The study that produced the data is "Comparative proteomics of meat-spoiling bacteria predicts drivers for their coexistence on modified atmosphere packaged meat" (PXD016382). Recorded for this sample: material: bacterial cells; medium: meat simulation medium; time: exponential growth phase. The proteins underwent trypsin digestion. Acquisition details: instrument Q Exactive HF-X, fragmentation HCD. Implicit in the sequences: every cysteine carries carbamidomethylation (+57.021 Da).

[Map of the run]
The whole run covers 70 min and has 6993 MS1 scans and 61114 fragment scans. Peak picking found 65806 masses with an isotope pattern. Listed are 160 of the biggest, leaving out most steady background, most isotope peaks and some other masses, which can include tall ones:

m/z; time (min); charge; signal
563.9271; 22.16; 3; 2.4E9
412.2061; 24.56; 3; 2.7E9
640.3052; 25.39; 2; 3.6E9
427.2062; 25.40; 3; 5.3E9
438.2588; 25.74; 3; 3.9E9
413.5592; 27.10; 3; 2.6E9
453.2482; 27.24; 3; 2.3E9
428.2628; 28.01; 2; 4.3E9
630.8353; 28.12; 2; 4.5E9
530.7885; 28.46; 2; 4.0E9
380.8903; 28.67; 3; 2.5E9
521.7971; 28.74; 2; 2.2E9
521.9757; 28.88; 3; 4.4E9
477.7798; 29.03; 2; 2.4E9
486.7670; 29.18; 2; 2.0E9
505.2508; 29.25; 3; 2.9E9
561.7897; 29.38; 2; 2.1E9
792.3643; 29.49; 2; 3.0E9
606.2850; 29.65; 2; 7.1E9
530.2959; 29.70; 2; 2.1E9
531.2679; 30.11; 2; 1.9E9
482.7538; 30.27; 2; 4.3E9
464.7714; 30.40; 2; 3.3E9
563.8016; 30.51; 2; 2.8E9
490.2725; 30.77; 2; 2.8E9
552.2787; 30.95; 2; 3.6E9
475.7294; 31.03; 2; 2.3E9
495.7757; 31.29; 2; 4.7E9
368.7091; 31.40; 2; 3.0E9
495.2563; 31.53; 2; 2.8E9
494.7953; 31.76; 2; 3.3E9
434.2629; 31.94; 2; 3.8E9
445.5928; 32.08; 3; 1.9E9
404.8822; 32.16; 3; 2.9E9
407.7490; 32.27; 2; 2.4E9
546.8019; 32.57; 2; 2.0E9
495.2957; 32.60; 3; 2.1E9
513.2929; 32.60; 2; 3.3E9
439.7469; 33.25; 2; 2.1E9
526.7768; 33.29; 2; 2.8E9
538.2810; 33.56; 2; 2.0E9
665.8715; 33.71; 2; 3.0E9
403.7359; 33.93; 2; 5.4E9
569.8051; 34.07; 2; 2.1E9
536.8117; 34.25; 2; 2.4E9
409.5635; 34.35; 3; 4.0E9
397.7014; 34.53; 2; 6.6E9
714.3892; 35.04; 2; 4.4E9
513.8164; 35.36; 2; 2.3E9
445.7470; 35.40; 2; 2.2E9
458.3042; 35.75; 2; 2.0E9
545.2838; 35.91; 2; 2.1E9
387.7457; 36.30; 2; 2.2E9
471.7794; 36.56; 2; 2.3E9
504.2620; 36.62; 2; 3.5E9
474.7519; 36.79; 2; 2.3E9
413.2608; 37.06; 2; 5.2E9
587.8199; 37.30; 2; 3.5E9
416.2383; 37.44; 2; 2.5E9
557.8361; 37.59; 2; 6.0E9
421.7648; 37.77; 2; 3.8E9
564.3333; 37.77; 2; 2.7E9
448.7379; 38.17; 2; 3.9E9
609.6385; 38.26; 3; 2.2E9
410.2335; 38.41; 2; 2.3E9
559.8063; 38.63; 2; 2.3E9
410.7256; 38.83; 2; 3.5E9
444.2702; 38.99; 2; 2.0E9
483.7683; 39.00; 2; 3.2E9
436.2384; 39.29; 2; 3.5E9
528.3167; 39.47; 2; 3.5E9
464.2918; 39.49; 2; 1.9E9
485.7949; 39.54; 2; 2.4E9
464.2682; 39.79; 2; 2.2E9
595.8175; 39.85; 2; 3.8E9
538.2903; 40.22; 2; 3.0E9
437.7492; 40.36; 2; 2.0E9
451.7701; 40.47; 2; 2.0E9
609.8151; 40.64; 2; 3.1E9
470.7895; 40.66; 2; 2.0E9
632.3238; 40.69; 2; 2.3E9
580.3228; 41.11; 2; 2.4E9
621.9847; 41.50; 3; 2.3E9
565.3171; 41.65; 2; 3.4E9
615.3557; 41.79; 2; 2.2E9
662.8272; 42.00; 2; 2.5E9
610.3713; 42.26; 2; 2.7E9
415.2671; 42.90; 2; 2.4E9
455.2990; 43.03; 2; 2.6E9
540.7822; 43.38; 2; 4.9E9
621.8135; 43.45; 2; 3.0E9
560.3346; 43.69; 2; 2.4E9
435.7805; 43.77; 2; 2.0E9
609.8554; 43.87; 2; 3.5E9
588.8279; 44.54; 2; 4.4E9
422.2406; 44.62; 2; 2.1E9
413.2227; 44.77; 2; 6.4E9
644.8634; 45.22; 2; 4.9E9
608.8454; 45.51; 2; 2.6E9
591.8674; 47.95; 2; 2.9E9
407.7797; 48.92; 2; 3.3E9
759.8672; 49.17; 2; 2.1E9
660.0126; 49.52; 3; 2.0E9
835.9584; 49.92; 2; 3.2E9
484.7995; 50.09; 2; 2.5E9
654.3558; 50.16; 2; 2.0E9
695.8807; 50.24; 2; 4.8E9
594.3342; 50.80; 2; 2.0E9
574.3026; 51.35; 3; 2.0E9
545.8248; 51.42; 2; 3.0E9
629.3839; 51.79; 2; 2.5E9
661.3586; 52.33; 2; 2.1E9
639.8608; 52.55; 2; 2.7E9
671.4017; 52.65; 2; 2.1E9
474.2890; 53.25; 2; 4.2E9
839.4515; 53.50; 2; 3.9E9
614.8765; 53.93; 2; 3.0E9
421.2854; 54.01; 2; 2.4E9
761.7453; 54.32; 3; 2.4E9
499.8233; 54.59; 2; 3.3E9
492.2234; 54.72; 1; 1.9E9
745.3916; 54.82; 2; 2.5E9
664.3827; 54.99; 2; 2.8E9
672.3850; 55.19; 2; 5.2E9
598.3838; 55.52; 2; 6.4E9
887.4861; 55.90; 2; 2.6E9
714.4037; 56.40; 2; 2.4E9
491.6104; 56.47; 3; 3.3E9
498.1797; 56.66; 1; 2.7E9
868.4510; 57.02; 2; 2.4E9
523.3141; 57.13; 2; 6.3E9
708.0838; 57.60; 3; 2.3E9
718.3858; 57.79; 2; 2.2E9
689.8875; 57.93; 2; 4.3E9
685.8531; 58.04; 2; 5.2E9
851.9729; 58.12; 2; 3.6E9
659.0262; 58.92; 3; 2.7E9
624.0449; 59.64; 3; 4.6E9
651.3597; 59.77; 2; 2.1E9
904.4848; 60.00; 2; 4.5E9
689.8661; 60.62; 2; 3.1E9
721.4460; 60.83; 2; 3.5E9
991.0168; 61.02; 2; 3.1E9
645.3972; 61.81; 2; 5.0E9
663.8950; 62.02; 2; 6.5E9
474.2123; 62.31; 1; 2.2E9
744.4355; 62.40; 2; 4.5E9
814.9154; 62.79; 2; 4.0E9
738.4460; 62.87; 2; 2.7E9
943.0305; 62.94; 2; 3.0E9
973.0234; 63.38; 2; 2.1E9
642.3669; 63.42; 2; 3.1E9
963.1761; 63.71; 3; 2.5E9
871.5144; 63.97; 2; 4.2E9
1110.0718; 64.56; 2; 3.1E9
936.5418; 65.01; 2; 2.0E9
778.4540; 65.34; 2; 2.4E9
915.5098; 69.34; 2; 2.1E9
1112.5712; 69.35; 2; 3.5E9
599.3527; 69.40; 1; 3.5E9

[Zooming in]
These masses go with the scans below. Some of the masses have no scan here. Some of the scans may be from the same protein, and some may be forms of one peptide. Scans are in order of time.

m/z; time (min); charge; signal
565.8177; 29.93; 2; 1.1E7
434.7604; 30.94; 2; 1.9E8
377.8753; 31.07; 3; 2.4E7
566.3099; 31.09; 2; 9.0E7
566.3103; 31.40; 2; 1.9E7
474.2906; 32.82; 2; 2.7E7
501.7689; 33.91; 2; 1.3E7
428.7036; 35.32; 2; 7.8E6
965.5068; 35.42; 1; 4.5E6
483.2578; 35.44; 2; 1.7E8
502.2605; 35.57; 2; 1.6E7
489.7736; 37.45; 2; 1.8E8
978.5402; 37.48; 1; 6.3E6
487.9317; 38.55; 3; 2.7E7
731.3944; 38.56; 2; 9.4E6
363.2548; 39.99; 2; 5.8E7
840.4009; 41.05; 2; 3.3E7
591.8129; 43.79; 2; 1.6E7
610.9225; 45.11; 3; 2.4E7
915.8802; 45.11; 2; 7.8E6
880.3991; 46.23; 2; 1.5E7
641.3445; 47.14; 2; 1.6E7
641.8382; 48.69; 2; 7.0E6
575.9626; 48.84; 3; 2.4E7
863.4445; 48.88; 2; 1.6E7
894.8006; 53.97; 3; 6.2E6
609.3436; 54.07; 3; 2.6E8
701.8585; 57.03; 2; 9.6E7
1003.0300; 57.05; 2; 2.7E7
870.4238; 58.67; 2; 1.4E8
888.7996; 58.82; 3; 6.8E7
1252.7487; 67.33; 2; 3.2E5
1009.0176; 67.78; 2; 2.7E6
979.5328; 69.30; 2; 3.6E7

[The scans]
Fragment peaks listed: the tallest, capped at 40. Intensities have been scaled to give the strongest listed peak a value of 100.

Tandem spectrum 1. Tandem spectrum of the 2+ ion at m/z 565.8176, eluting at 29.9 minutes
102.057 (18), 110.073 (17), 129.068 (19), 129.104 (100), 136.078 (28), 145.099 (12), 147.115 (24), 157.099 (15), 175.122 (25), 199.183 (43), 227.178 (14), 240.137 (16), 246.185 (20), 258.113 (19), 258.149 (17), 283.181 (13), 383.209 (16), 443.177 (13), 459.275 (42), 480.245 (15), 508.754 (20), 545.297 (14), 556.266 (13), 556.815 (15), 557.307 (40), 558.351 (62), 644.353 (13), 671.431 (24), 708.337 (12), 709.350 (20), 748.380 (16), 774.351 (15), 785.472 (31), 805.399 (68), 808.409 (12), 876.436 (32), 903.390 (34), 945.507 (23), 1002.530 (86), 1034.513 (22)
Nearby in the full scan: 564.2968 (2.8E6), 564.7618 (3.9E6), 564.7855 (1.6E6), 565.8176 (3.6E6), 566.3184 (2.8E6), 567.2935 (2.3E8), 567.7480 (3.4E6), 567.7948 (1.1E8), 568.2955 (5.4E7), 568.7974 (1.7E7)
ID: KGCNIVLNGR
Conf.: very strong
Annotation: y1 = 175.122, b4-NH3 = 443.177, y4 = 459.275, b5-NH3 = 556.266, parent-H2O^2+ = 556.815, parent-NH3^2+ = 557.307, y6 = 671.431, y7 = 785.472, y8 = 945.507, y9 = 1002.530

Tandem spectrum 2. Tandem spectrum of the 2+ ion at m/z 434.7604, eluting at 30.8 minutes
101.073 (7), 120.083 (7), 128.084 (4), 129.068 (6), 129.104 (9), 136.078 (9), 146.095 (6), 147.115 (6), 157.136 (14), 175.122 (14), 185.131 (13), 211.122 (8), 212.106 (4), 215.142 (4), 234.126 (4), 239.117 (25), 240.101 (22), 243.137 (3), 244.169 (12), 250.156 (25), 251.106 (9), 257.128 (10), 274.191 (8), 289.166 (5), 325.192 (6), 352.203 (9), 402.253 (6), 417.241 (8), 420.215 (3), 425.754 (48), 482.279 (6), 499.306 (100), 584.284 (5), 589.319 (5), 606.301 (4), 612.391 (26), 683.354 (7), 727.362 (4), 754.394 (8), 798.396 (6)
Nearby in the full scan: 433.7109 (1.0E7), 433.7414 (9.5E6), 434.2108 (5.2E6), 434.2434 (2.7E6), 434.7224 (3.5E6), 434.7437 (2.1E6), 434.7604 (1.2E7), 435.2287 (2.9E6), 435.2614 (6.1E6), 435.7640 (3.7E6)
ID: QQIPLNR
Conf.: very strong
Annotation: a1 = 101.073, y1 = 175.122, b2-H2O = 239.117, b2-NH3 = 240.101, y4^2+ = 250.156, b2 = 257.128, y2 = 289.166, int PLN = 325.192, b3-H2O = 352.203, y3 = 402.253, parent-H2O^2+ = 425.754, y4-NH3 = 482.279, y4 = 499.306, y5 = 612.391

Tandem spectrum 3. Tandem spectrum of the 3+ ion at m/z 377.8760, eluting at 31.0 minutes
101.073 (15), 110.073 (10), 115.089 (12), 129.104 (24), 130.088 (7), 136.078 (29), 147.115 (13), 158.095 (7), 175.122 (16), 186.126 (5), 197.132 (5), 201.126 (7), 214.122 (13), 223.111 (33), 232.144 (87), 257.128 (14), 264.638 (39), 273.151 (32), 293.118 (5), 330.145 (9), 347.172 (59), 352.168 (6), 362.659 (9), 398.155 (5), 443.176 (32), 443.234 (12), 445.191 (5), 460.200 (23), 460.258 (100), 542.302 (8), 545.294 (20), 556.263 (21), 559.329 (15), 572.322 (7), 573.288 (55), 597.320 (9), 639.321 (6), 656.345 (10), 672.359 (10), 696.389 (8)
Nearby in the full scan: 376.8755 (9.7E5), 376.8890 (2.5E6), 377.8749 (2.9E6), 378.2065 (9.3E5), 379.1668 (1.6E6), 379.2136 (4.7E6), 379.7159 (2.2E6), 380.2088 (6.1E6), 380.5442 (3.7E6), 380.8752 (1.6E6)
ID: KGCNIVLN(deam)GR
Conf.: very strong
Annotation: y1-NH3 = 158.095, y1 = 175.122, b2 = 186.126, y2 = 232.144, y3-NH3 = 330.145, y3 = 347.172, b4-NH3 = 443.176, y4-NH3 = 443.234, int GCNI = 445.191, b4 = 460.200, y4 = 460.258, y5-NH3 = 542.302, a5 = 545.294, b5-NH3 = 556.263, y5 = 559.329, b5 = 573.288, b6 = 672.359

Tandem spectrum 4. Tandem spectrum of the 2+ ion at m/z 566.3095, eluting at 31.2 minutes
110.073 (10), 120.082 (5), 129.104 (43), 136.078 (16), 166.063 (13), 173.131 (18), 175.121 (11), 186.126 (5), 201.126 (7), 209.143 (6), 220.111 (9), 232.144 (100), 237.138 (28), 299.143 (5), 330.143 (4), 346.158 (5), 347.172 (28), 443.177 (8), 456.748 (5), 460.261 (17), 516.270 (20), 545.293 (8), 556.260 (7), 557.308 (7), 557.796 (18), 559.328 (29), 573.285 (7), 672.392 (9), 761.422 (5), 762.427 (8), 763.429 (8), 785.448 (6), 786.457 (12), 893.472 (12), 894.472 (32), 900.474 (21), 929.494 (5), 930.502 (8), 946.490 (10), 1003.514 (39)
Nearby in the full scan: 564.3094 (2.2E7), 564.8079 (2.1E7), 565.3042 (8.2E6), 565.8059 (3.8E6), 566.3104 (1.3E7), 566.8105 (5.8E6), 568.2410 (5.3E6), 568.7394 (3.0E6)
Same neutral mass as scan 3, in a different charge state and at about the same time. Shared peaks include that scan's b2, b5, y1, y2, y3, y4 and y5.
ID: KGCNIVLN(deam)GR
Conf.: very strong
Annotation: y1 = 175.121, b2 = 186.126, y2 = 232.144, y3-NH3 = 330.143, b3 = 346.158, y3 = 347.172, b4-NH3 = 443.177, y4 = 460.261, a5 = 545.293, b5-NH3 = 556.260, parent-H2O^2+ = 557.308, parent-NH3^2+ = 557.796, y5 = 559.328, b5 = 573.285, b7 = 785.448, y7 = 786.457, b8 = 900.474, y8 = 946.490, y9 = 1003.514

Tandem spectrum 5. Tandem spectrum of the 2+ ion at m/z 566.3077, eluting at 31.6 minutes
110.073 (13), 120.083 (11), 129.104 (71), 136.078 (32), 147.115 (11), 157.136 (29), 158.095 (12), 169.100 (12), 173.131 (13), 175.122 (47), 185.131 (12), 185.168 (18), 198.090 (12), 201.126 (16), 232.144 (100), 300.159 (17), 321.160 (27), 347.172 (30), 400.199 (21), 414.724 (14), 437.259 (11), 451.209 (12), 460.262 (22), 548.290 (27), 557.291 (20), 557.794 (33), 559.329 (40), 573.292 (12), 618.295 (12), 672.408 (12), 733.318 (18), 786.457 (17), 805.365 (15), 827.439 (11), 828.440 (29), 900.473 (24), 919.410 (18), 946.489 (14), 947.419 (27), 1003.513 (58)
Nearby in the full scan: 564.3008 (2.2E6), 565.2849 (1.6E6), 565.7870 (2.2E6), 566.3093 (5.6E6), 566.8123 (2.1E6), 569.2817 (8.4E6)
The same precursor as scan 4 and at about the same time. Recurring here: scan 4's y1, y2, y3, y4, y5, y7, y8 and y9.
ID: KGCNIVLN(deam)GR
Conf.: very strong
Annotation: y1-NH3 = 158.095, b2-NH3 = 169.100, y1 = 175.122, y2 = 232.144, y3 = 347.172, y4 = 460.262, parent-NH3^2+ = 557.794, y5 = 559.329, b5 = 573.292, y6 = 672.408, y7 = 786.457, b8 = 900.473, y8 = 946.489, y9 = 1003.513

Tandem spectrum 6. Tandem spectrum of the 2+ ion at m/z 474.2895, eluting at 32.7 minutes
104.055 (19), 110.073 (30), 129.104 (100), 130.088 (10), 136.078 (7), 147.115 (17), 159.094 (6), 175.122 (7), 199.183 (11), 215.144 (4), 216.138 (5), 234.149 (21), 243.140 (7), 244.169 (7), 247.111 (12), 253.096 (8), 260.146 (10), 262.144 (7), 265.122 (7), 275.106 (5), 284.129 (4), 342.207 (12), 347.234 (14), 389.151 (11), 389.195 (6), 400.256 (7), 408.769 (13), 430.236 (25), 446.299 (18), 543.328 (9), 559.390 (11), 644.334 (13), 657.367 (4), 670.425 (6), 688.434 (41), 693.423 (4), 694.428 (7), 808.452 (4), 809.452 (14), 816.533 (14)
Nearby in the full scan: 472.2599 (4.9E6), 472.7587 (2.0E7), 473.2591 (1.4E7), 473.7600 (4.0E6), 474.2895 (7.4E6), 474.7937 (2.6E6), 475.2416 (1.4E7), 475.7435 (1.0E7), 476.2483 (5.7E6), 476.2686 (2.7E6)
ID: MKEIVLSK
Conf.: very strong
Annotation: immonium M = 104.055, y1-H2O = 129.104, y1-NH3 = 130.088, y1 = 147.115, y4-NH3^2+ = 215.144, y2-H2O = 216.138, y2 = 234.149, b2 = 260.146, int EIV = 342.207, y3 = 347.234, b3 = 389.195, y7-NH3^2+ = 400.256, y7^2+ = 408.769, y5 = 559.390, y6-H2O = 670.425, y6 = 688.434, y7 = 816.533

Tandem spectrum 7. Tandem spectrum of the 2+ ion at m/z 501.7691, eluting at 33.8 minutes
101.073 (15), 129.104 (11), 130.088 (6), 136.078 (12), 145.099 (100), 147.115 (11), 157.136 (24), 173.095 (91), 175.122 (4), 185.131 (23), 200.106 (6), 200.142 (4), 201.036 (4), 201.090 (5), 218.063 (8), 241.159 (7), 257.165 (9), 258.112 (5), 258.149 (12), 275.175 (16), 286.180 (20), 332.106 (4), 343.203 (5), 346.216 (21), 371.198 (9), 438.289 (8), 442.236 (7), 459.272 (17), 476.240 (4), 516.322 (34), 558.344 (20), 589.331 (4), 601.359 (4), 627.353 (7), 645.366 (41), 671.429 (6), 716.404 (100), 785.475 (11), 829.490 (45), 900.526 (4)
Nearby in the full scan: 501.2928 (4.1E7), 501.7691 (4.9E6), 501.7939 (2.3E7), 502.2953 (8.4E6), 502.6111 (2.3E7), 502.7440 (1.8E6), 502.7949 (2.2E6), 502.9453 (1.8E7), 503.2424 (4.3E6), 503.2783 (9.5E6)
Compared with scan 1, this peptide measures about 128.10 Da lighter. Recurring here: that scan's y1, y4, y6 and y7.
ID: GCNIVLNGR
Conf.: strong
Annotation: y1 = 175.122, b2 = 218.063, b3 = 332.106, y4 = 459.272, y5 = 558.344, y6 = 671.429, y7 = 785.475

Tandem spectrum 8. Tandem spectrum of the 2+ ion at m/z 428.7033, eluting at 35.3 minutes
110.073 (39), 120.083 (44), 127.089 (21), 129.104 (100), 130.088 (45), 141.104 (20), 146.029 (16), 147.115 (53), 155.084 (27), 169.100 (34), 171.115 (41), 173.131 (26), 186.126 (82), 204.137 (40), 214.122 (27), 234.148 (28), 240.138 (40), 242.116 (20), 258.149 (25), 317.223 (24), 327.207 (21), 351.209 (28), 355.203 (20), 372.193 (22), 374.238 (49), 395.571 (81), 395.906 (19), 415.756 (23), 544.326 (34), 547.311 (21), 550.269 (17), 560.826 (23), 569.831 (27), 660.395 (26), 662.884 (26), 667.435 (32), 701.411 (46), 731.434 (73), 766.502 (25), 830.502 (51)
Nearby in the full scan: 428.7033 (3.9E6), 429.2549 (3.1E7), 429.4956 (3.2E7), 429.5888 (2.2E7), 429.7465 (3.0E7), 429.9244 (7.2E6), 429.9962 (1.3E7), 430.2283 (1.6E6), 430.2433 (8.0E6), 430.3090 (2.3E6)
ID: CSFLDSK
Conf.: strong
Annotation: immonium F = 120.083, y1-NH3 = 130.088, y1 = 147.115, y2 = 234.148

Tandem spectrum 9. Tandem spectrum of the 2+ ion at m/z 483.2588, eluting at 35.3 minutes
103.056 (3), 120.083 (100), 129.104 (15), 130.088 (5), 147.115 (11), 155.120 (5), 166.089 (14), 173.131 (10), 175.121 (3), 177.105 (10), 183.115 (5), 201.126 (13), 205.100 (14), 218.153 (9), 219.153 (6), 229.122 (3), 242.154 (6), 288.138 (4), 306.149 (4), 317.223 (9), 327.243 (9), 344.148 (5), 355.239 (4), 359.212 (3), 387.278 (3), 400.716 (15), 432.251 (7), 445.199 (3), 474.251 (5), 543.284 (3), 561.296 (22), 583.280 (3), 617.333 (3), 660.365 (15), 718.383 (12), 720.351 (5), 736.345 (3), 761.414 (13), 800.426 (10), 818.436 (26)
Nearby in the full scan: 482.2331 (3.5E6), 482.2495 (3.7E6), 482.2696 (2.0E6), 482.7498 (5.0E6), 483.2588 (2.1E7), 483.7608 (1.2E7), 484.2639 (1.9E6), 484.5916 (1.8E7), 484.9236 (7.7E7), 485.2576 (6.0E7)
ID: FGTVEDVAK
Conf.: very strong
Annotation: immonium F = 120.083, y1-H2O = 129.104, y1-NH3 = 130.088, y1 = 147.115, a2 = 177.105, y2-NH3 = 201.126, b2 = 205.100, y2 = 218.153, int VE = 229.122, b3-H2O = 288.138, b3 = 306.149, y3 = 317.223, int VED = 344.148, y8-H2O^2+ = 400.716, y4 = 432.251, int TVED = 445.199, parent-H2O^2+ = 474.251, y5-H2O = 543.284, y5 = 561.296, y6 = 660.365, y7 = 761.414, y8-H2O = 800.426, y8 = 818.436

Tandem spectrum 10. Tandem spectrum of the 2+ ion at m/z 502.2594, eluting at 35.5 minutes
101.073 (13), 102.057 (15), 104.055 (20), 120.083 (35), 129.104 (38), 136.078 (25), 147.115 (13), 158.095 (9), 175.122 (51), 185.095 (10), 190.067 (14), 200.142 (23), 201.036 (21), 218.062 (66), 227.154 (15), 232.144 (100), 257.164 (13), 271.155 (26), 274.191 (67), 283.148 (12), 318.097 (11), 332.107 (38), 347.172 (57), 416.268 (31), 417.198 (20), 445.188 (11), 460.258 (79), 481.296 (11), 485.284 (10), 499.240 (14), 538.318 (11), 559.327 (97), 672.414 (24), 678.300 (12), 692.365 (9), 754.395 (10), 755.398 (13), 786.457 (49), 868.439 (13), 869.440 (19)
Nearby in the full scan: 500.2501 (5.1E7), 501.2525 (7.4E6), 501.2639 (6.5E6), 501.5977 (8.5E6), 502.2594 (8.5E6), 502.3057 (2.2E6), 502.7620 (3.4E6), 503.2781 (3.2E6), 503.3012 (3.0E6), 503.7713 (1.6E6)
Against scan 7, the neutral mass is about 0.98 Da heavier. Recurring here: that scan's b2, b3 and y1. Moved by the same mass: that scan's y4 to 460.258, y5 to 559.327, y6 to 672.414, y7 to 786.457.
ID: GCNIVLN(deam)GR
Conf.: very strong
Annotation: y1-NH3 = 158.095, y1 = 175.122, a2 = 190.067, b2 = 218.062, y2 = 232.144, b3 = 332.107, y3 = 347.172, a4 = 417.198, b4 = 445.188, y4 = 460.258, y5 = 559.327, y6 = 672.414, y7 = 786.457

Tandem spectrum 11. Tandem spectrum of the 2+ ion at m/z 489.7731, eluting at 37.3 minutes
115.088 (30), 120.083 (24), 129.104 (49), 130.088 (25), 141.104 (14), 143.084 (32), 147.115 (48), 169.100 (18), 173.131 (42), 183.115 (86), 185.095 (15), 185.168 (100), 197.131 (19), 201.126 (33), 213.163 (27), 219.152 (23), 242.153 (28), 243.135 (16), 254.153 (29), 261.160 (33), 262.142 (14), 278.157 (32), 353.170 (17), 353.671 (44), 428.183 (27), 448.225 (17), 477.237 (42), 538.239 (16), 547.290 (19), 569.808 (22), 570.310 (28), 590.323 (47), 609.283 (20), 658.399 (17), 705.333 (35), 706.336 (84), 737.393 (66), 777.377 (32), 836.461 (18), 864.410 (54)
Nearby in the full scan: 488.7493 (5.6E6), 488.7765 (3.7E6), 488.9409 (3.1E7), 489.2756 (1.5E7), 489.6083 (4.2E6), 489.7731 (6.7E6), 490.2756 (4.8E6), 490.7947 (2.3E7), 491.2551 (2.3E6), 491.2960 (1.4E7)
ID: AAVFLSENK
Conf.: very strong
Annotation: a2 = 115.088, immonium F = 120.083, y1-H2O = 129.104, y1-NH3 = 130.088, b2 = 143.084, y1 = 147.115, b3 = 242.153, y2 = 261.160, y4 = 477.237, y5 = 590.323, y6 = 737.393, y7 = 836.461

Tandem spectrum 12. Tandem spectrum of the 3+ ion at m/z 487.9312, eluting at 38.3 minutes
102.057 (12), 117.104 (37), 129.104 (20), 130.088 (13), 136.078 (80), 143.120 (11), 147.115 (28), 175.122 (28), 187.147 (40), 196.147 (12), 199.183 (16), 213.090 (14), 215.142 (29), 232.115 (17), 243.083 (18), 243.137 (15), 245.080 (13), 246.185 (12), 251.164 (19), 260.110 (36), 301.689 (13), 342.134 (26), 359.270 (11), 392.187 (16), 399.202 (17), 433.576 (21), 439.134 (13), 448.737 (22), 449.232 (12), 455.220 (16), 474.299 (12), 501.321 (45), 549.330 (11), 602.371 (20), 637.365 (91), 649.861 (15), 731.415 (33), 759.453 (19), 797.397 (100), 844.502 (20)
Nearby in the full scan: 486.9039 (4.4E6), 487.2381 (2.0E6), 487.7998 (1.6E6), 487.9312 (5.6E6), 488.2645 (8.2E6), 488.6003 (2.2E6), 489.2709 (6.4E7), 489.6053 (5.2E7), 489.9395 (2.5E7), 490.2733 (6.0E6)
ID: YPDEILETPTKR
Conf.: very strong
Annotation: immonium E = 102.057, immonium Y = 136.078, y1 = 175.122, y4^2+ = 251.164, y5^2+ = 301.689, int PDE = 342.134, y11^3+ = 433.576, int PDEI = 455.220, y4 = 501.321, y5 = 602.371, y11^2+ = 649.861, y6 = 731.415, y7 = 844.502

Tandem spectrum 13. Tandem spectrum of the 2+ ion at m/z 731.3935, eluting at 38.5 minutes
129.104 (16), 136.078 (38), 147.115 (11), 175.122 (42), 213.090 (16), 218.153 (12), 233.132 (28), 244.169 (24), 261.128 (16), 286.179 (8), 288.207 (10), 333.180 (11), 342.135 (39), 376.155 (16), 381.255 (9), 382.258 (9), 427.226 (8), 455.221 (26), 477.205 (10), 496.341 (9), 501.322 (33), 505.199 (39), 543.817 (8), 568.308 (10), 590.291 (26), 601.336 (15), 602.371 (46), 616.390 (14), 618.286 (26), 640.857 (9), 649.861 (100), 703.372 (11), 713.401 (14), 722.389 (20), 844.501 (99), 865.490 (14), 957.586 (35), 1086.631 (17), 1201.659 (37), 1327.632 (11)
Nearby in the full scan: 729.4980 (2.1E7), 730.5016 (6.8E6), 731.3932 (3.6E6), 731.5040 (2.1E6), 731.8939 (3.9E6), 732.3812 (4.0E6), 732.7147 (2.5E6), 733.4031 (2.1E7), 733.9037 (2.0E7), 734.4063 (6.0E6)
The same neutral mass as scan 12, in a different charge state and at about the same time. The peaks in common include that scan's y1, y4, y5, y7 and y11^2+.
ID: YPDEILETPTKR
Conf.: very strong
Annotation: immonium Y = 136.078, y1 = 175.122, int PD = 213.090, a2 = 233.132, b2 = 261.128, int PDE = 342.135, b3 = 376.155, int PDEI = 455.221, a4 = 477.205, y4 = 501.322, b4 = 505.199, y9^2+ = 543.817, int PDEIL = 568.308, a5 = 590.291, y10^2+ = 601.336, y5 = 602.371, b5 = 618.286, y11-H2O^2+ = 640.857, y11^2+ = 649.861, y6-H2O = 713.401, parent-H2O^2+ = 722.389, y7 = 844.501, y8 = 957.586, y9 = 1086.631, y10 = 1201.659

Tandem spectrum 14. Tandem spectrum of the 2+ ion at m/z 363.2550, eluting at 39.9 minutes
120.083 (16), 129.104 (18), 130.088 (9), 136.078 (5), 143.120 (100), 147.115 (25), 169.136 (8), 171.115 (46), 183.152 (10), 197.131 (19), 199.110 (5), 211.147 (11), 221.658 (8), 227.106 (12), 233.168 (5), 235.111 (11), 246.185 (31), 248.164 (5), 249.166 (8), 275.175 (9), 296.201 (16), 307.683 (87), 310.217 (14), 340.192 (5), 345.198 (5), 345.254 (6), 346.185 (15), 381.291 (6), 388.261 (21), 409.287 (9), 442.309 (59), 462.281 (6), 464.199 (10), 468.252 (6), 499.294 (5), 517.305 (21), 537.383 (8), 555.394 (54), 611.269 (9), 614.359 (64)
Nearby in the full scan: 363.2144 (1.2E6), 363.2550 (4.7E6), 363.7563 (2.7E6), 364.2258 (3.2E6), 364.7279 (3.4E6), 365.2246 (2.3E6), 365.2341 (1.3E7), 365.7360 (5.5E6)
ID: AVLPVVK
Conf.: very strong
Annotation: y1-H2O = 129.104, y1-NH3 = 130.088, a2 = 143.120, y1 = 147.115, int PV-CO = 169.136, b2 = 171.115, int LP-CO = 183.152, int PV = 197.131, int LP = 211.147, y4^2+ = 221.658, y2 = 246.185, int PVV = 296.201, int VLP = 310.217, y3 = 345.254, int VLPV = 409.287, y4 = 442.309, y5 = 555.394

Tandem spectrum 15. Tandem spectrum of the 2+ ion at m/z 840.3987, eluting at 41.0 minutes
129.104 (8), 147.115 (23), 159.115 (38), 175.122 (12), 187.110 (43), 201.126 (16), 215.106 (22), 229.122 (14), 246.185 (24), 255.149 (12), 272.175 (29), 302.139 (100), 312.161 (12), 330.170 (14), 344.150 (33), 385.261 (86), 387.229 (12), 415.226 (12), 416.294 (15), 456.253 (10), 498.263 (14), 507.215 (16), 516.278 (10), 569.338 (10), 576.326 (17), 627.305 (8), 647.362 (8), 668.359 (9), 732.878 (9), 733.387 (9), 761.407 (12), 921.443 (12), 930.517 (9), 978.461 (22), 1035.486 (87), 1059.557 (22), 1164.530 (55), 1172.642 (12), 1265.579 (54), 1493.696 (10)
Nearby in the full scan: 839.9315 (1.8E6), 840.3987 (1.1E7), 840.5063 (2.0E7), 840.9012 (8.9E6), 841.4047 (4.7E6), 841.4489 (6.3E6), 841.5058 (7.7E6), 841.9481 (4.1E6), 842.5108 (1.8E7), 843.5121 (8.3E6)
ID: SVDLTEGGCNACGIVK
Conf.: very strong
Annotation: y1-H2O = 129.104, y1 = 147.115, a2 = 159.115, b2 = 187.110, int DL-CO = 201.126, int DL = 229.122, y2 = 246.185, b3 = 302.139, int DLT-H2O = 312.161, int DLT = 330.170, a4 = 387.229, b4 = 415.226, y4 = 416.294, b5-H2O = 498.263, b5 = 516.278, y5 = 576.326, b6-H2O = 627.305, y6 = 647.362, y7 = 761.407, y8 = 921.443, y9 = 978.461, y10 = 1035.486, y11 = 1164.530, y12 = 1265.579, y14 = 1493.696
Likely also present: DVEYIEDDKQGVIR (2+), giving y1 = 175.122, b2 = 215.106, b3 = 344.150, b4 = 507.215, y8 = 930.517, y9 = 1059.557, y10 = 1172.642

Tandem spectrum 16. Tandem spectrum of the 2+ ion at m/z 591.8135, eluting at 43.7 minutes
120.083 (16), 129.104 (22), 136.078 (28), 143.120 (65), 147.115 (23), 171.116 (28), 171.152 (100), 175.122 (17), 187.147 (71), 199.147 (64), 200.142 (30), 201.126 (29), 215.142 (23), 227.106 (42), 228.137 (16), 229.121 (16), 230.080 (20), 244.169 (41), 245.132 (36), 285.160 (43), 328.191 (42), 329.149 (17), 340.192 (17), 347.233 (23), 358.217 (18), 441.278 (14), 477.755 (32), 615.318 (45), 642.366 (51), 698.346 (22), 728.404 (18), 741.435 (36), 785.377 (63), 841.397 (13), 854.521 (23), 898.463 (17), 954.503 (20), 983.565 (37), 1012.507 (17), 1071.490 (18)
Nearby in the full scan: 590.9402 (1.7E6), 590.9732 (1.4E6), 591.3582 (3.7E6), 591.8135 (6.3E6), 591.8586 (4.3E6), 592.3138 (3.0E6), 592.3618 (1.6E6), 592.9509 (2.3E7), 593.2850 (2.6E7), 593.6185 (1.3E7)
ID: GLNLSTSSFEK
Conf.: very strong
Annotation: immonium F = 120.083, y1-H2O = 129.104, a2 = 143.120, y1 = 147.115, b2 = 171.116, b3 = 285.160, y6 = 698.346, y7 = 785.377, y8 = 898.463, y9 = 1012.507

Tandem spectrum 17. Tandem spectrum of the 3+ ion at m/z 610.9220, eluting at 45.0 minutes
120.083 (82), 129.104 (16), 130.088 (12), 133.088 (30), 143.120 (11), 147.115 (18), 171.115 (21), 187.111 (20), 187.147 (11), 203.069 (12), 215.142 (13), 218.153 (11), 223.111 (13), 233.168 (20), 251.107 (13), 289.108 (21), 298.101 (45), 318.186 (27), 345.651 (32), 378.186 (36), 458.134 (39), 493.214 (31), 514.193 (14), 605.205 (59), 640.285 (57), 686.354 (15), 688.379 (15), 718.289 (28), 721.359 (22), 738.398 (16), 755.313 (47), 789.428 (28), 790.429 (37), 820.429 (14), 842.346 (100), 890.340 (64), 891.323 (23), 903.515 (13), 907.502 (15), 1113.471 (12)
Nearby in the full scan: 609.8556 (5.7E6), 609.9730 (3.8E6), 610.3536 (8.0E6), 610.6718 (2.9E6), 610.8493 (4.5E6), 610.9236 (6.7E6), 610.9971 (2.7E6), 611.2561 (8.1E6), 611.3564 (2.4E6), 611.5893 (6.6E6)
ID: CHCFIGDVSDFDCAK
Conf.: very strong
Annotation: immonium F = 120.083, y1-H2O = 129.104, y1-NH3 = 130.088, int IG-CO = 143.120, y1 = 147.115, int IG = 171.115, int VS = 187.111, int SD = 203.069, y2 = 218.153, b2 = 298.101, int FIG = 318.186, y3 = 378.186, b3 = 458.134, y4 = 493.214, b4 = 605.205, y5 = 640.285, b5 = 718.289, y6 = 755.313, y7 = 842.346, b7 = 890.340, y10 = 1113.471

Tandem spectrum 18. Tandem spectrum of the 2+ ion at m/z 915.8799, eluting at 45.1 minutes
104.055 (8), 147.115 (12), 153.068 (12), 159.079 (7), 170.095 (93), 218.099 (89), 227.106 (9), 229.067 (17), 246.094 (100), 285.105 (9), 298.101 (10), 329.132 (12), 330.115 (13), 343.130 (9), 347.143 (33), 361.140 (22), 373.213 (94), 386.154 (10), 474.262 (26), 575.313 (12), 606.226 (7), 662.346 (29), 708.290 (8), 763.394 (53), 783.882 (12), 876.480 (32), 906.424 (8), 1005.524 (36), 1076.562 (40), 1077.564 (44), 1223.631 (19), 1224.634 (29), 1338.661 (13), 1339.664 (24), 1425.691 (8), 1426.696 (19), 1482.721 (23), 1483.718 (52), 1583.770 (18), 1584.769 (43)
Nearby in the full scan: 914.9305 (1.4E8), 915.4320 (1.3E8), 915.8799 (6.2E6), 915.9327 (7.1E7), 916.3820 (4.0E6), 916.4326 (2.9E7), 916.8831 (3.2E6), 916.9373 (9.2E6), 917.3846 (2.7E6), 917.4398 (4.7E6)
ID: CHCFIGDVSDFDCAK
Conf.: weak
Annotation: y1 = 147.115, b2 = 298.101

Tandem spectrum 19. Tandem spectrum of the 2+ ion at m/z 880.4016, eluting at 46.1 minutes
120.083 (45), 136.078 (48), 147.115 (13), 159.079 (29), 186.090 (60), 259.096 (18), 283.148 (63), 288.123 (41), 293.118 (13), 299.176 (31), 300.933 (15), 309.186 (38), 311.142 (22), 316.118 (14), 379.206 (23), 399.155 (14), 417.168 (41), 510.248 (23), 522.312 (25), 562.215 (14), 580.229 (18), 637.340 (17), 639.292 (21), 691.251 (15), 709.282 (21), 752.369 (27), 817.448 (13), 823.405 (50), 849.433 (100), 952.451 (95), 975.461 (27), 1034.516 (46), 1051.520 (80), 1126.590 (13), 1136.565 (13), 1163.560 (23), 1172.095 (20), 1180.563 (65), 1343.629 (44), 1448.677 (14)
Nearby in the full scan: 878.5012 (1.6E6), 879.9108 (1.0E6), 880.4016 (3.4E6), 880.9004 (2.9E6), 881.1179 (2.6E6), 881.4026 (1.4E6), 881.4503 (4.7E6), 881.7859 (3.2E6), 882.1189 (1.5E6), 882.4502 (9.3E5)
ID: TGEEYEVEADDYLAR
Conf.: very strong
Annotation: immonium Y = 136.078, b2 = 159.079, int EE = 259.096, b3 = 288.123, int EY = 293.118, int GEE = 316.118, b4-H2O = 399.155, b4 = 417.168, y4 = 522.312, b5 = 580.229, y5 = 637.340, b6 = 709.282, y6 = 752.369, y7 = 823.405, y8 = 952.451, y9 = 1051.520, y10 = 1180.563, y11 = 1343.629
Likely also present: FYGNNEGQPLEMTMK (2+), giving y1 = 147.115, b2 = 311.142, y3 = 379.206, y4 = 510.248, y5 = 639.292, y7 = 849.433, y9 = 1034.516, y10 = 1163.560, y13 = 1448.677

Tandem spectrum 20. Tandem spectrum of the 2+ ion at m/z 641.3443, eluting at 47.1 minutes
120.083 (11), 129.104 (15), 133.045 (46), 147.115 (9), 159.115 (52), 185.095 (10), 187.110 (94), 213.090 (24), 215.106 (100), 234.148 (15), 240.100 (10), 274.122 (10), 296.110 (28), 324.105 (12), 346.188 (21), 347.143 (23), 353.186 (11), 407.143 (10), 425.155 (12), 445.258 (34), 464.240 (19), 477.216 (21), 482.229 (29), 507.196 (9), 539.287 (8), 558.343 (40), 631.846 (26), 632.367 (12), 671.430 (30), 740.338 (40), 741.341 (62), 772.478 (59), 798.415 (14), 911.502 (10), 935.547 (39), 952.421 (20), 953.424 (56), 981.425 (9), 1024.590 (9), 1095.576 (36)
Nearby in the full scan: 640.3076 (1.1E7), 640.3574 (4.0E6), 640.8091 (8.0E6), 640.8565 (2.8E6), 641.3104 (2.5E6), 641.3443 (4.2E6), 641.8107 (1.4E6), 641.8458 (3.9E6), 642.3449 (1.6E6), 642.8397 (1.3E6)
ID: SVCYTLLVNGR
Conf.: very strong
Annotation: immonium C(cam) = 133.045, a2 = 159.115, b2 = 187.110, y3 = 346.188, b3 = 347.143, int CYT-H2O = 407.143, int CYT = 425.155, y4 = 445.258, y9-H2O^2+ = 539.287, y5 = 558.343, y6 = 671.430, y7 = 772.478, y8 = 935.547, y9 = 1095.576

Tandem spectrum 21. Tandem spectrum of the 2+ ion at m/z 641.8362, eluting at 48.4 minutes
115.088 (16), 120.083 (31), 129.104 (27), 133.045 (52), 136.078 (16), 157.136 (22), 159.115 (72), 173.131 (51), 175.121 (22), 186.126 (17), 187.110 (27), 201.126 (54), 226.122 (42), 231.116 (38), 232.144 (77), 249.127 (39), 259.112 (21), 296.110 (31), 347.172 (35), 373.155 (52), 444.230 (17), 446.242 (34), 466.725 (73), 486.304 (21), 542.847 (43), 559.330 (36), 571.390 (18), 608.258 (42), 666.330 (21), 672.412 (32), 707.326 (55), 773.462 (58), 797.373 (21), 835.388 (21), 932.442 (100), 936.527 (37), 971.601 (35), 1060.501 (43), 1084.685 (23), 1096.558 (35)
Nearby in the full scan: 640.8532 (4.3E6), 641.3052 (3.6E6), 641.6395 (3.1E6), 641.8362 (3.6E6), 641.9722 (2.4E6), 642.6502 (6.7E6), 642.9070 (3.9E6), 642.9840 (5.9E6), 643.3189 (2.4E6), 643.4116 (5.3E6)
Compared with scan 20, this peptide measures about 0.98 Da heavier. Recurring here: that scan's b2. Moved by the same mass: scan 20's y3 to 347.172, y4 to 446.242, y5 to 559.330, y6 to 672.412, y7 to 773.462.
ID: SVCYTLLVN(deam)GR
Conf.: very strong
Annotation: immonium C(cam) = 133.045, immonium Y = 136.078, a2 = 159.115, y1 = 175.121, b2 = 187.110, y2 = 232.144, y3 = 347.172, y4 = 446.242, y5 = 559.330, y6 = 672.412, y7 = 773.462, y8 = 936.527, y9 = 1096.558

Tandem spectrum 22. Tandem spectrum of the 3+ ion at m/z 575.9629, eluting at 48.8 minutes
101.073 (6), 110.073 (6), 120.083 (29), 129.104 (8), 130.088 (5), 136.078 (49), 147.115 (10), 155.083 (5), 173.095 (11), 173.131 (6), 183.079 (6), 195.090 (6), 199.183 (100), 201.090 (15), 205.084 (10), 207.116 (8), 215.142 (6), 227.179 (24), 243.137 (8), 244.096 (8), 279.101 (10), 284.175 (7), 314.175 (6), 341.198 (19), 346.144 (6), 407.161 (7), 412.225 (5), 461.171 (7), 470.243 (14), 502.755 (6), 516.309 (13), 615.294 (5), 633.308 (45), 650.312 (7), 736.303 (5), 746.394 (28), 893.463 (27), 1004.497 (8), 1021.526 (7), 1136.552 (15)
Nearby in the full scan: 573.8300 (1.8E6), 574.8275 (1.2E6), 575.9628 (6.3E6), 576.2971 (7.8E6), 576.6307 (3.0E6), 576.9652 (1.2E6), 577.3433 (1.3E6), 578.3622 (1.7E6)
ID: LIEAYDQFIYEGHK
Conf.: very strong
Annotation: immonium Q = 101.073, immonium H = 110.073, immonium F = 120.083, y1-H2O = 129.104, y1-NH3 = 130.088, immonium Y = 136.078, y1 = 147.115, int EA-CO = 173.095, int EA-H2O = 183.079, int GH = 195.090, a2 = 199.183, int EA = 201.090, int IE-CO = 215.142, b2 = 227.179, int IE = 243.137, int DQ = 244.096, int YD = 279.101, y2 = 284.175, int IEA = 314.175, y3 = 341.198, int YDQ = 407.161, y4 = 470.243, y8-NH3^2+ = 502.755, y5-H2O = 615.294, y5 = 633.308, y10^2+ = 650.312, y6 = 746.394, y7 = 893.463, y8-NH3 = 1004.497, y8 = 1021.526, y9 = 1136.552

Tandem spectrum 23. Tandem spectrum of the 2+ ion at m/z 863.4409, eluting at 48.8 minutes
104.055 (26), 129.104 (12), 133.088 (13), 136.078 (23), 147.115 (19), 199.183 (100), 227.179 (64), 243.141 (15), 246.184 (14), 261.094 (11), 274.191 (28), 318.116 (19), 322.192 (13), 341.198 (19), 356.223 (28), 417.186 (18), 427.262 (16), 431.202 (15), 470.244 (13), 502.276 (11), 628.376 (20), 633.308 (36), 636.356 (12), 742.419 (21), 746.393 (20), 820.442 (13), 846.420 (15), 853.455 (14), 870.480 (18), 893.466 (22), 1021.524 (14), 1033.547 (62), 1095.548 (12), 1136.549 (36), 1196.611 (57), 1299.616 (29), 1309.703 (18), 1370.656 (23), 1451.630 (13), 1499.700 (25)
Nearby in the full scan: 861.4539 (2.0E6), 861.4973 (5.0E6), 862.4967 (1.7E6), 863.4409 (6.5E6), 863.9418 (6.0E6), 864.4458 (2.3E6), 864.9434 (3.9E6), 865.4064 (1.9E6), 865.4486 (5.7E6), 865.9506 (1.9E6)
The same neutral mass as scan 22, in a different charge state and at about the same time. Shared peaks include that scan's y1, y3, y4, y5, y6, y7, y8 and y9.
ID: LIEAYDQFIYEGHK
Conf.: very strong
Annotation: y1-H2O = 129.104, immonium Y = 136.078, y1 = 147.115, a2 = 199.183, b2 = 227.179, y3 = 341.198, b3 = 356.223, b4 = 427.262, y4 = 470.244, y5 = 633.308, y6 = 746.393, y7 = 893.466, y8 = 1021.524, y9 = 1136.549, y10 = 1299.616, y11 = 1370.656, y12 = 1499.700

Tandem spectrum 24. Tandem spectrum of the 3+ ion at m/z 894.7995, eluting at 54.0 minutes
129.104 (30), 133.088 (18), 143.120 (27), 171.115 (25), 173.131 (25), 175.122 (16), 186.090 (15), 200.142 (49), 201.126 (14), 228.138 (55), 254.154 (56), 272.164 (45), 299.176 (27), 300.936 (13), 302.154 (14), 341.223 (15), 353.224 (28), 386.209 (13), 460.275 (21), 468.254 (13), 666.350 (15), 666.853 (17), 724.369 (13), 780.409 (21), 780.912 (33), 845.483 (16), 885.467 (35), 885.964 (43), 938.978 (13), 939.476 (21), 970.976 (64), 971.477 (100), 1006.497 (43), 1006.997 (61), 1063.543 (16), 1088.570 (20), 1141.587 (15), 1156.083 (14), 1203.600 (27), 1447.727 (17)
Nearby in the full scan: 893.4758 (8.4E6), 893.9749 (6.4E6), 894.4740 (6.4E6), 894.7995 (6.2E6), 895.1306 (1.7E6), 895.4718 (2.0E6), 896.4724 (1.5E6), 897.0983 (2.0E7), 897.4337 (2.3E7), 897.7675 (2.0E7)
ID: GITVNAIAPGFIETDM(ox)TDELSDKVK as its M+2 isotope
Conf.: weak
Annotation: a2 = 143.120, b2 = 171.115, b3-H2O = 254.154, b3 = 272.164, b4-H2O = 353.224, b5-NH3 = 468.254, y17^2+ = 970.976, y17^2+ isotope = 971.477, y18^2+ = 1006.497, y18^2+ isotope = 1006.997

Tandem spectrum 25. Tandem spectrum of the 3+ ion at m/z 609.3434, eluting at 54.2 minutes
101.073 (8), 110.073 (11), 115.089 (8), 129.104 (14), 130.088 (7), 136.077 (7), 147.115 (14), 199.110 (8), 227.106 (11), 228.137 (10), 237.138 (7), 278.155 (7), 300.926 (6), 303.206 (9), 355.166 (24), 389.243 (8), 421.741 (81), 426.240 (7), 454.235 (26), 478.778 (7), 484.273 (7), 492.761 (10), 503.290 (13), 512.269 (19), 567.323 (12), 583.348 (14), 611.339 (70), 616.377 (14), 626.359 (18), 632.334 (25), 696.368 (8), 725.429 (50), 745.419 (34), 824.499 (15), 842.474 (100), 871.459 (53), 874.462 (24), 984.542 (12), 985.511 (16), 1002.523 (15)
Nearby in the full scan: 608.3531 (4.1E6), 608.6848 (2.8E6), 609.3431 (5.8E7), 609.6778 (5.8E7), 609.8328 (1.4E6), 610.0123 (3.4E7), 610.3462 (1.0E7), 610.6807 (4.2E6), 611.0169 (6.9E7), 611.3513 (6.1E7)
ID: KPIADTVVQEIEAEGVK
Conf.: very strong
Annotation: immonium Q = 101.073, y1-H2O = 129.104, y1-NH3 = 130.088, y1 = 147.115, y3 = 303.206, y9-H2O^2+ = 492.761, y5 = 503.290, b6 = 626.359, y6 = 632.334, b7 = 725.429, y7 = 745.419, b8 = 824.499, y8 = 874.462, y9 = 1002.523

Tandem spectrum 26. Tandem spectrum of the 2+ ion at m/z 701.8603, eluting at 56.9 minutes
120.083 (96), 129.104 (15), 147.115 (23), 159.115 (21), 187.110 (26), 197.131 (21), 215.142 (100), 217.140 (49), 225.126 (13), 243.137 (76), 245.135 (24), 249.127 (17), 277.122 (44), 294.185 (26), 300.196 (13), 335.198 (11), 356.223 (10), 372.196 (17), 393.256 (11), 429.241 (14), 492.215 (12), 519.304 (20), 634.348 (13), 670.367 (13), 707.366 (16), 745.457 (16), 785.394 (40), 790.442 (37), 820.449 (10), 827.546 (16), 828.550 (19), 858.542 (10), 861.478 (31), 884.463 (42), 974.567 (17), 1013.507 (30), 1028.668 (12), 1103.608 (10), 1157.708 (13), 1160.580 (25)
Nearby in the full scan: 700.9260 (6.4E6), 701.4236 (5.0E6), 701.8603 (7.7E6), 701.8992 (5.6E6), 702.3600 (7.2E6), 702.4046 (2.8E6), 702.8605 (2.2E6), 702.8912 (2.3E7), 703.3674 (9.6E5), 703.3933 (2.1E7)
ID: ELFEVDNYVFK
Conf.: very strong
Annotation: immonium F = 120.083, y1-H2O = 129.104, y1 = 147.115, a2 = 215.142, b2-H2O = 225.126, b2 = 243.137, int FE-CO = 249.127, int FE = 277.122, y2 = 294.185, b3-H2O = 372.196, y3 = 393.256, int VDNY = 492.215, y5 = 670.367, y6 = 785.394, y7 = 884.463, y8 = 1013.507, y9 = 1160.580
Likely also present: SVLELAGVADITSK (2+), giving b2 = 187.110, b3 = 300.196, y3 = 335.198, b4 = 429.241, y6 = 634.348, y8 = 790.442, y9 = 861.478, y10 = 974.567, y11 = 1103.608

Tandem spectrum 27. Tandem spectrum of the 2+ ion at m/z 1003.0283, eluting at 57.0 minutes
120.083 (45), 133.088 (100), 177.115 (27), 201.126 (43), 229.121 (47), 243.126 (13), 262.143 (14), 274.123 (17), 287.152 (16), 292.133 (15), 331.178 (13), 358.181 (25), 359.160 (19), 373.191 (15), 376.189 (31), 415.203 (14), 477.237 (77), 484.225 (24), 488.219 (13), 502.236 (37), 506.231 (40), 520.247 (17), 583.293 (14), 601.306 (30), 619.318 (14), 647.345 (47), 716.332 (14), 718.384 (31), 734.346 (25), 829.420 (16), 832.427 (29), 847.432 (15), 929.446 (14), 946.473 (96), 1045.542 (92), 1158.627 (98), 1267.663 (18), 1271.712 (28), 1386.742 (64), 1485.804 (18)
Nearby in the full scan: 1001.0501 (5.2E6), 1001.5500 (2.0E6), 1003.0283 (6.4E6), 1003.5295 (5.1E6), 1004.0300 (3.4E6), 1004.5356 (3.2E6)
ID: EVFGSVDILVNNAGITNDK
Conf.: very strong
Annotation: immonium F = 120.083, a2 = 201.126, b2 = 229.121, y2 = 262.143, int FGS-H2O = 274.123, int FGS = 292.133, b3-H2O = 358.181, y3-NH3 = 359.160, b3 = 376.189, b4-H2O = 415.203, y4 = 477.237, b5-H2O = 502.236, b5 = 520.247, b6-H2O = 601.306, b6 = 619.318, y6 = 647.345, b7-H2O = 716.332, y7 = 718.384, b7 = 734.346, b8-H2O = 829.420, y8 = 832.427, b8 = 847.432, y9-NH3 = 929.446, y9 = 946.473, y10 = 1045.542, y11 = 1158.627, y12 = 1271.712, y13 = 1386.742, y14 = 1485.804

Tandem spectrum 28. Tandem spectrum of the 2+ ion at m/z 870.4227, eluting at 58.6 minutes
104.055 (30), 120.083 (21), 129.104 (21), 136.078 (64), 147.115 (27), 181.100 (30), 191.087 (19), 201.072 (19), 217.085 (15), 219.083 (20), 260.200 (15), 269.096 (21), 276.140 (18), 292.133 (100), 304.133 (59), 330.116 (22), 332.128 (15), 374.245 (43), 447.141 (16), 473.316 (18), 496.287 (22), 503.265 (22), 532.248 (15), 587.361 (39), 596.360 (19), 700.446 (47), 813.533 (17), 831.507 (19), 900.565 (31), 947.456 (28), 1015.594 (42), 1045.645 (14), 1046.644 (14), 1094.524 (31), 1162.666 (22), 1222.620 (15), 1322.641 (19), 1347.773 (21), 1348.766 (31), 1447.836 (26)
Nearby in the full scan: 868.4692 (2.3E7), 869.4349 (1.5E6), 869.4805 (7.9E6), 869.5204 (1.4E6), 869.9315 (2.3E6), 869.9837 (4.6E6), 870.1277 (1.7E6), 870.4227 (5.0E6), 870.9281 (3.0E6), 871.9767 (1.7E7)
ID: MSEDDFDSILNVNLK
Conf.: very strong
Annotation: immonium M = 104.055, immonium F = 120.083, y1-H2O = 129.104, y1 = 147.115, a2 = 191.087, b2-H2O = 201.072, b2 = 219.083, y2 = 260.200, b3-H2O = 330.116, y3 = 374.245, int SEDD = 447.141, y4 = 473.316, y5 = 587.361, y6 = 700.446, y7 = 813.533, y8 = 900.565, y9 = 1015.594, y10 = 1162.666

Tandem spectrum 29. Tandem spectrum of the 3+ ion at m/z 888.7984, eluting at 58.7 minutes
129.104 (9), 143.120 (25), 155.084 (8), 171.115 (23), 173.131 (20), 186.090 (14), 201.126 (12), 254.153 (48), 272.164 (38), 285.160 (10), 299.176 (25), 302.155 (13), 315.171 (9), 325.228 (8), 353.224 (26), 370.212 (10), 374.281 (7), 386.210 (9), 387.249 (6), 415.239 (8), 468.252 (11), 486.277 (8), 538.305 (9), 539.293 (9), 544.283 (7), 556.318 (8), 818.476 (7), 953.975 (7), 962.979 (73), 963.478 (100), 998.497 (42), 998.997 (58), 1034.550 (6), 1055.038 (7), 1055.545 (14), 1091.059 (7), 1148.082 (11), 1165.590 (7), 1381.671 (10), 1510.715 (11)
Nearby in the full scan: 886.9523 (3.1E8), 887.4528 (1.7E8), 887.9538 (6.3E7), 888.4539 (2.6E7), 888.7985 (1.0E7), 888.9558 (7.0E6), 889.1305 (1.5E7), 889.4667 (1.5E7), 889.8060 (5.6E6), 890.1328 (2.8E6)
ID: GITVNAIAPGFIETDMTDELSDKVK
Conf.: strong
Annotation: y1-H2O = 129.104, a2 = 143.120, int PG = 155.084, b2 = 171.115, int TV-CO = 173.131, int NA = 186.090, int TV = 201.126, b3-H2O = 254.153, b3 = 272.164, int VNA = 285.160, int NAI = 299.176, int PGF = 302.155, int TVN = 315.171, b4-H2O = 353.224, int NAIA = 370.212, y3 = 374.281, int TVNA = 386.210, int PGFI = 415.239, b5-NH3 = 468.252, b6-H2O = 538.305, b6-NH3 = 539.293, int PGFIE = 544.283, b6 = 556.318, y7 = 818.476, y17-H2O^2+ = 953.975, y17^2+ = 962.979, y17^2+ isotope = 963.478, y18^2+ = 998.497, y18^2+ isotope = 998.997, y9 = 1034.550, y19^2+ = 1055.038, y19^2+ isotope = 1055.545, y10 = 1165.590, y12 = 1381.671, y13 = 1510.715

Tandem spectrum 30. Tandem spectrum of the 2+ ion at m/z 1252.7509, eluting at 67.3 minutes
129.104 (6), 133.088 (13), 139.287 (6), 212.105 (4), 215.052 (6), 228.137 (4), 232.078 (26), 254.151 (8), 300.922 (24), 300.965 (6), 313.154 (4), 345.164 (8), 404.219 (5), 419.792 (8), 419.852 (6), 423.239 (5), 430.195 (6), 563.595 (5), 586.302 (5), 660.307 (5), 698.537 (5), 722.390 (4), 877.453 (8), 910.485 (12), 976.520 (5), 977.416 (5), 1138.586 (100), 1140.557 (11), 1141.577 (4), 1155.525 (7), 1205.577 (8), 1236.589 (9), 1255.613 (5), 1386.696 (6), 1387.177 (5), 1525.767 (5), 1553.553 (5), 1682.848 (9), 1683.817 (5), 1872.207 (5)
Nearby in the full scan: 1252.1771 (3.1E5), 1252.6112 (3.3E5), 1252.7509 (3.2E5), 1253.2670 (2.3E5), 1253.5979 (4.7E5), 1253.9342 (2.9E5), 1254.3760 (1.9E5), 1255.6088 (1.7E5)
ID: unassigned

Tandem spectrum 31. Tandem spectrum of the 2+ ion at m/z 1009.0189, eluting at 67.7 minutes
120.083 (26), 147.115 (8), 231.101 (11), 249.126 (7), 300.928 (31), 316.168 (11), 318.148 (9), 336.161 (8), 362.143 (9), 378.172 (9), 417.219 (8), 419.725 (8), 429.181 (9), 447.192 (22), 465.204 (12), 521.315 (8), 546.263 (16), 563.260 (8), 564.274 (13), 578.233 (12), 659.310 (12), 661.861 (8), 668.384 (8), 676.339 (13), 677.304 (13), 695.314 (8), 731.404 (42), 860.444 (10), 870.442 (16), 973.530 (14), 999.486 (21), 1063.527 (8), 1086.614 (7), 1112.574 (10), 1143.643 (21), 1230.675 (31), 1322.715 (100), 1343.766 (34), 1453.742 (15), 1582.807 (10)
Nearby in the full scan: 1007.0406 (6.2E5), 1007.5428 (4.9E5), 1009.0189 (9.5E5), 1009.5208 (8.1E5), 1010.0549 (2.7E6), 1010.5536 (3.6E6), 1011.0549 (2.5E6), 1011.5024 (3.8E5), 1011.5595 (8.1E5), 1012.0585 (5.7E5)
ID: VSFTEMPLIESDFFNIK
Conf.: very strong
Annotation: immonium F = 120.083, y1 = 147.115, int TE = 231.101, int FT = 249.126, b3-H2O = 316.168, int SFT-H2O = 318.148, int SFT = 336.161, int TEM = 362.143, int FTE = 378.172, b4-H2O = 417.219, int SFTE = 465.204, y4 = 521.315, b5-H2O = 546.263, b5 = 564.274, y11^2+ = 661.861, y5 = 668.384, b6-H2O = 677.304, b6 = 695.314, y7 = 870.442, y8 = 999.486, y9 = 1112.574, y11 = 1322.715, y12 = 1453.742, y13 = 1582.807

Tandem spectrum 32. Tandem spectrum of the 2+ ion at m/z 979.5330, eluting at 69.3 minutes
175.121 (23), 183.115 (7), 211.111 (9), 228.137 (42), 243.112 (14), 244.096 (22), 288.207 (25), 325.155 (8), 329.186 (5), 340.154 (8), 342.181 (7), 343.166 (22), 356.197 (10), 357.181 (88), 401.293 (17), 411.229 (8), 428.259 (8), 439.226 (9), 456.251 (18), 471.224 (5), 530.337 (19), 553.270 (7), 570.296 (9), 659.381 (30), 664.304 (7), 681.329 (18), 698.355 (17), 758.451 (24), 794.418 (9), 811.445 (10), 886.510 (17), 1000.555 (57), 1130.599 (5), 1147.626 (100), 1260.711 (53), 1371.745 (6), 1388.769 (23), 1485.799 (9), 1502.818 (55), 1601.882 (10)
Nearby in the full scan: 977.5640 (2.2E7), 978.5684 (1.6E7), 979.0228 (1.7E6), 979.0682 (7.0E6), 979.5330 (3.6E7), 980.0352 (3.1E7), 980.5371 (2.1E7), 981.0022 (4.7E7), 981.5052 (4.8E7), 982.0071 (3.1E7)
ID: INEVNQLFNQVEEILR
Conf.: very strong
Annotation: y1 = 175.121, b2-NH3 = 211.111, b2 = 228.137, int NQ = 243.112, int NE = 244.096, y2 = 288.207, int NEV-H2O = 325.155, a3 = 329.186, b3-NH3 = 340.154, int VNQ = 342.181, int NEV = 343.166, int NQL = 356.197, b3 = 357.181, y3 = 401.293, a4 = 428.259, b4-NH3 = 439.226, b4 = 456.251, int EVNQ = 471.224, y4 = 530.337, b5-NH3 = 553.270, b5 = 570.296, y5 = 659.381, b6-NH3 = 681.329, b6 = 698.355, y6 = 758.451, b7-NH3 = 794.418, b7 = 811.445, y7 = 886.510, y8 = 1000.555, y9-NH3 = 1130.599, y9 = 1147.626, y10 = 1260.711, y11-NH3 = 1371.745, y11 = 1388.769, y12-NH3 = 1485.799, y12 = 1502.818, y13 = 1601.882

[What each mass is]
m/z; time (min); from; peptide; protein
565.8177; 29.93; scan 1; KGCNIVLNGR; fabG
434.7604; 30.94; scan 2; QQIPLNR; fabG
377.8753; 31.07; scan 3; KGCNIVLN(deam)GR; fabG
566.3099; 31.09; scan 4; KGCNIVLN(deam)GR; fabG
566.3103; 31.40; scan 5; KGCNIVLN(deam)GR; fabG
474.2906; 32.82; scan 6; MKEIVLSK; DUF4809 family protein (A0AAW8R6A3)
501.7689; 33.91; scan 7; GCNIVLNGR; fabG
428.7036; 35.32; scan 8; CSFLDSK; Pentapeptide repeat-containing protein (A0A7Z8G3Y0)
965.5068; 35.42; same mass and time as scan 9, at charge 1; FGTVEDVAK; fabG
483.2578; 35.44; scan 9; FGTVEDVAK; fabG
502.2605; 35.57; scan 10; GCNIVLN(deam)GR; fabG
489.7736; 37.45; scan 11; AAVFLSENK; fabG
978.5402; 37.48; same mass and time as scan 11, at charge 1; AAVFLSENK; fabG
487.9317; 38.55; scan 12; YPDEILETPTKR; def
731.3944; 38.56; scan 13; YPDEILETPTKR; def
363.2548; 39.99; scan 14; AVLPVVK; def
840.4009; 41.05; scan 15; SVDLTEGGCNACGIVK; DUF4809 family protein (A0AAW8R6A3)
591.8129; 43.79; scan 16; GLNLSTSSFEK; Pentapeptide repeat-containing protein (A0A7Z8G3Y0)
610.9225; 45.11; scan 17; CHCFIGDVSDFDCAK; fabG
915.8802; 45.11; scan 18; CHCFIGDVSDFDCAK (uncertain); fabG, if the peptide is right
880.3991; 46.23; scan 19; TGEEYEVEADDYLAR; def
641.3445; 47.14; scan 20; SVCYTLLVNGR; DUF4809 family protein (A0AAW8R6A3)
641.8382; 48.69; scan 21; SVCYTLLVN(deam)GR; DUF4809 family protein (A0AAW8R6A3)
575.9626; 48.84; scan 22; LIEAYDQFIYEGHK; DUF4809 family protein (A0AAW8R6A3)
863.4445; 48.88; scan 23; LIEAYDQFIYEGHK; DUF4809 family protein (A0AAW8R6A3)
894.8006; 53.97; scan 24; GITVNAIAPGFIETDM(ox)TDELSDKVK as its M+2 isotope (uncertain); fabG, if the peptide is right
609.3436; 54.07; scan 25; KPIADTVVQEIEAEGVK; fabG
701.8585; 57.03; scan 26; ELFEVDNYVFK; a variant or close relative of DUF4809 family protein (A0AAW8R6A3)
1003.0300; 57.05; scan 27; EVFGSVDILVNNAGITNDK; fabG
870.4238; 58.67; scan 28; MSEDDFDSILNVNLK; fabG
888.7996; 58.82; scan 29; GITVNAIAPGFIETDMTDELSDKVK; fabG
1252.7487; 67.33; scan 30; no label; -
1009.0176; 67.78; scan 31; VSFTEMPLIESDFFNIK; Pentapeptide repeat-containing protein (A0A7Z8G3Y0)
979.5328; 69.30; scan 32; INEVNQLFNQVEEILR; DUF4809 family protein (A0AAW8R6A3)

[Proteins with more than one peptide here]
- Scans 1, 2, 3, 4, 5, 7, 9, 10, 11, 17, 25, 27, 28 and 29: 10 peptides of 3-oxoacyl-[acyl-carrier-protein] reductase (fabG, A0AAW8RB06). These scans cover residues 28-69, 77-95, 100-114, 175-199 and 204-228 of its 245 residues. Scans 18 and 24 may belong here too.
- Scans 6, 15, 20, 21, 22, 23, 26 and 32: 6 peptides of DUF4809 family protein (MX635_02260, A0AAW8R6A3) or of its close relatives.
- Scans 8, 16 and 31: 3 peptides of Pentapeptide repeat-containing protein (CKN69_12310, A0A7Z8G3Y0). These scans cover residues 92-98, 132-148 and 171-181 of its 211 residues.
- Scans 12, 13, 14 and 19: 3 peptides of Peptide deformylase (def, A0AAW8RDC9). These scans cover residues 2-20 and 114-128 of its 163 residues.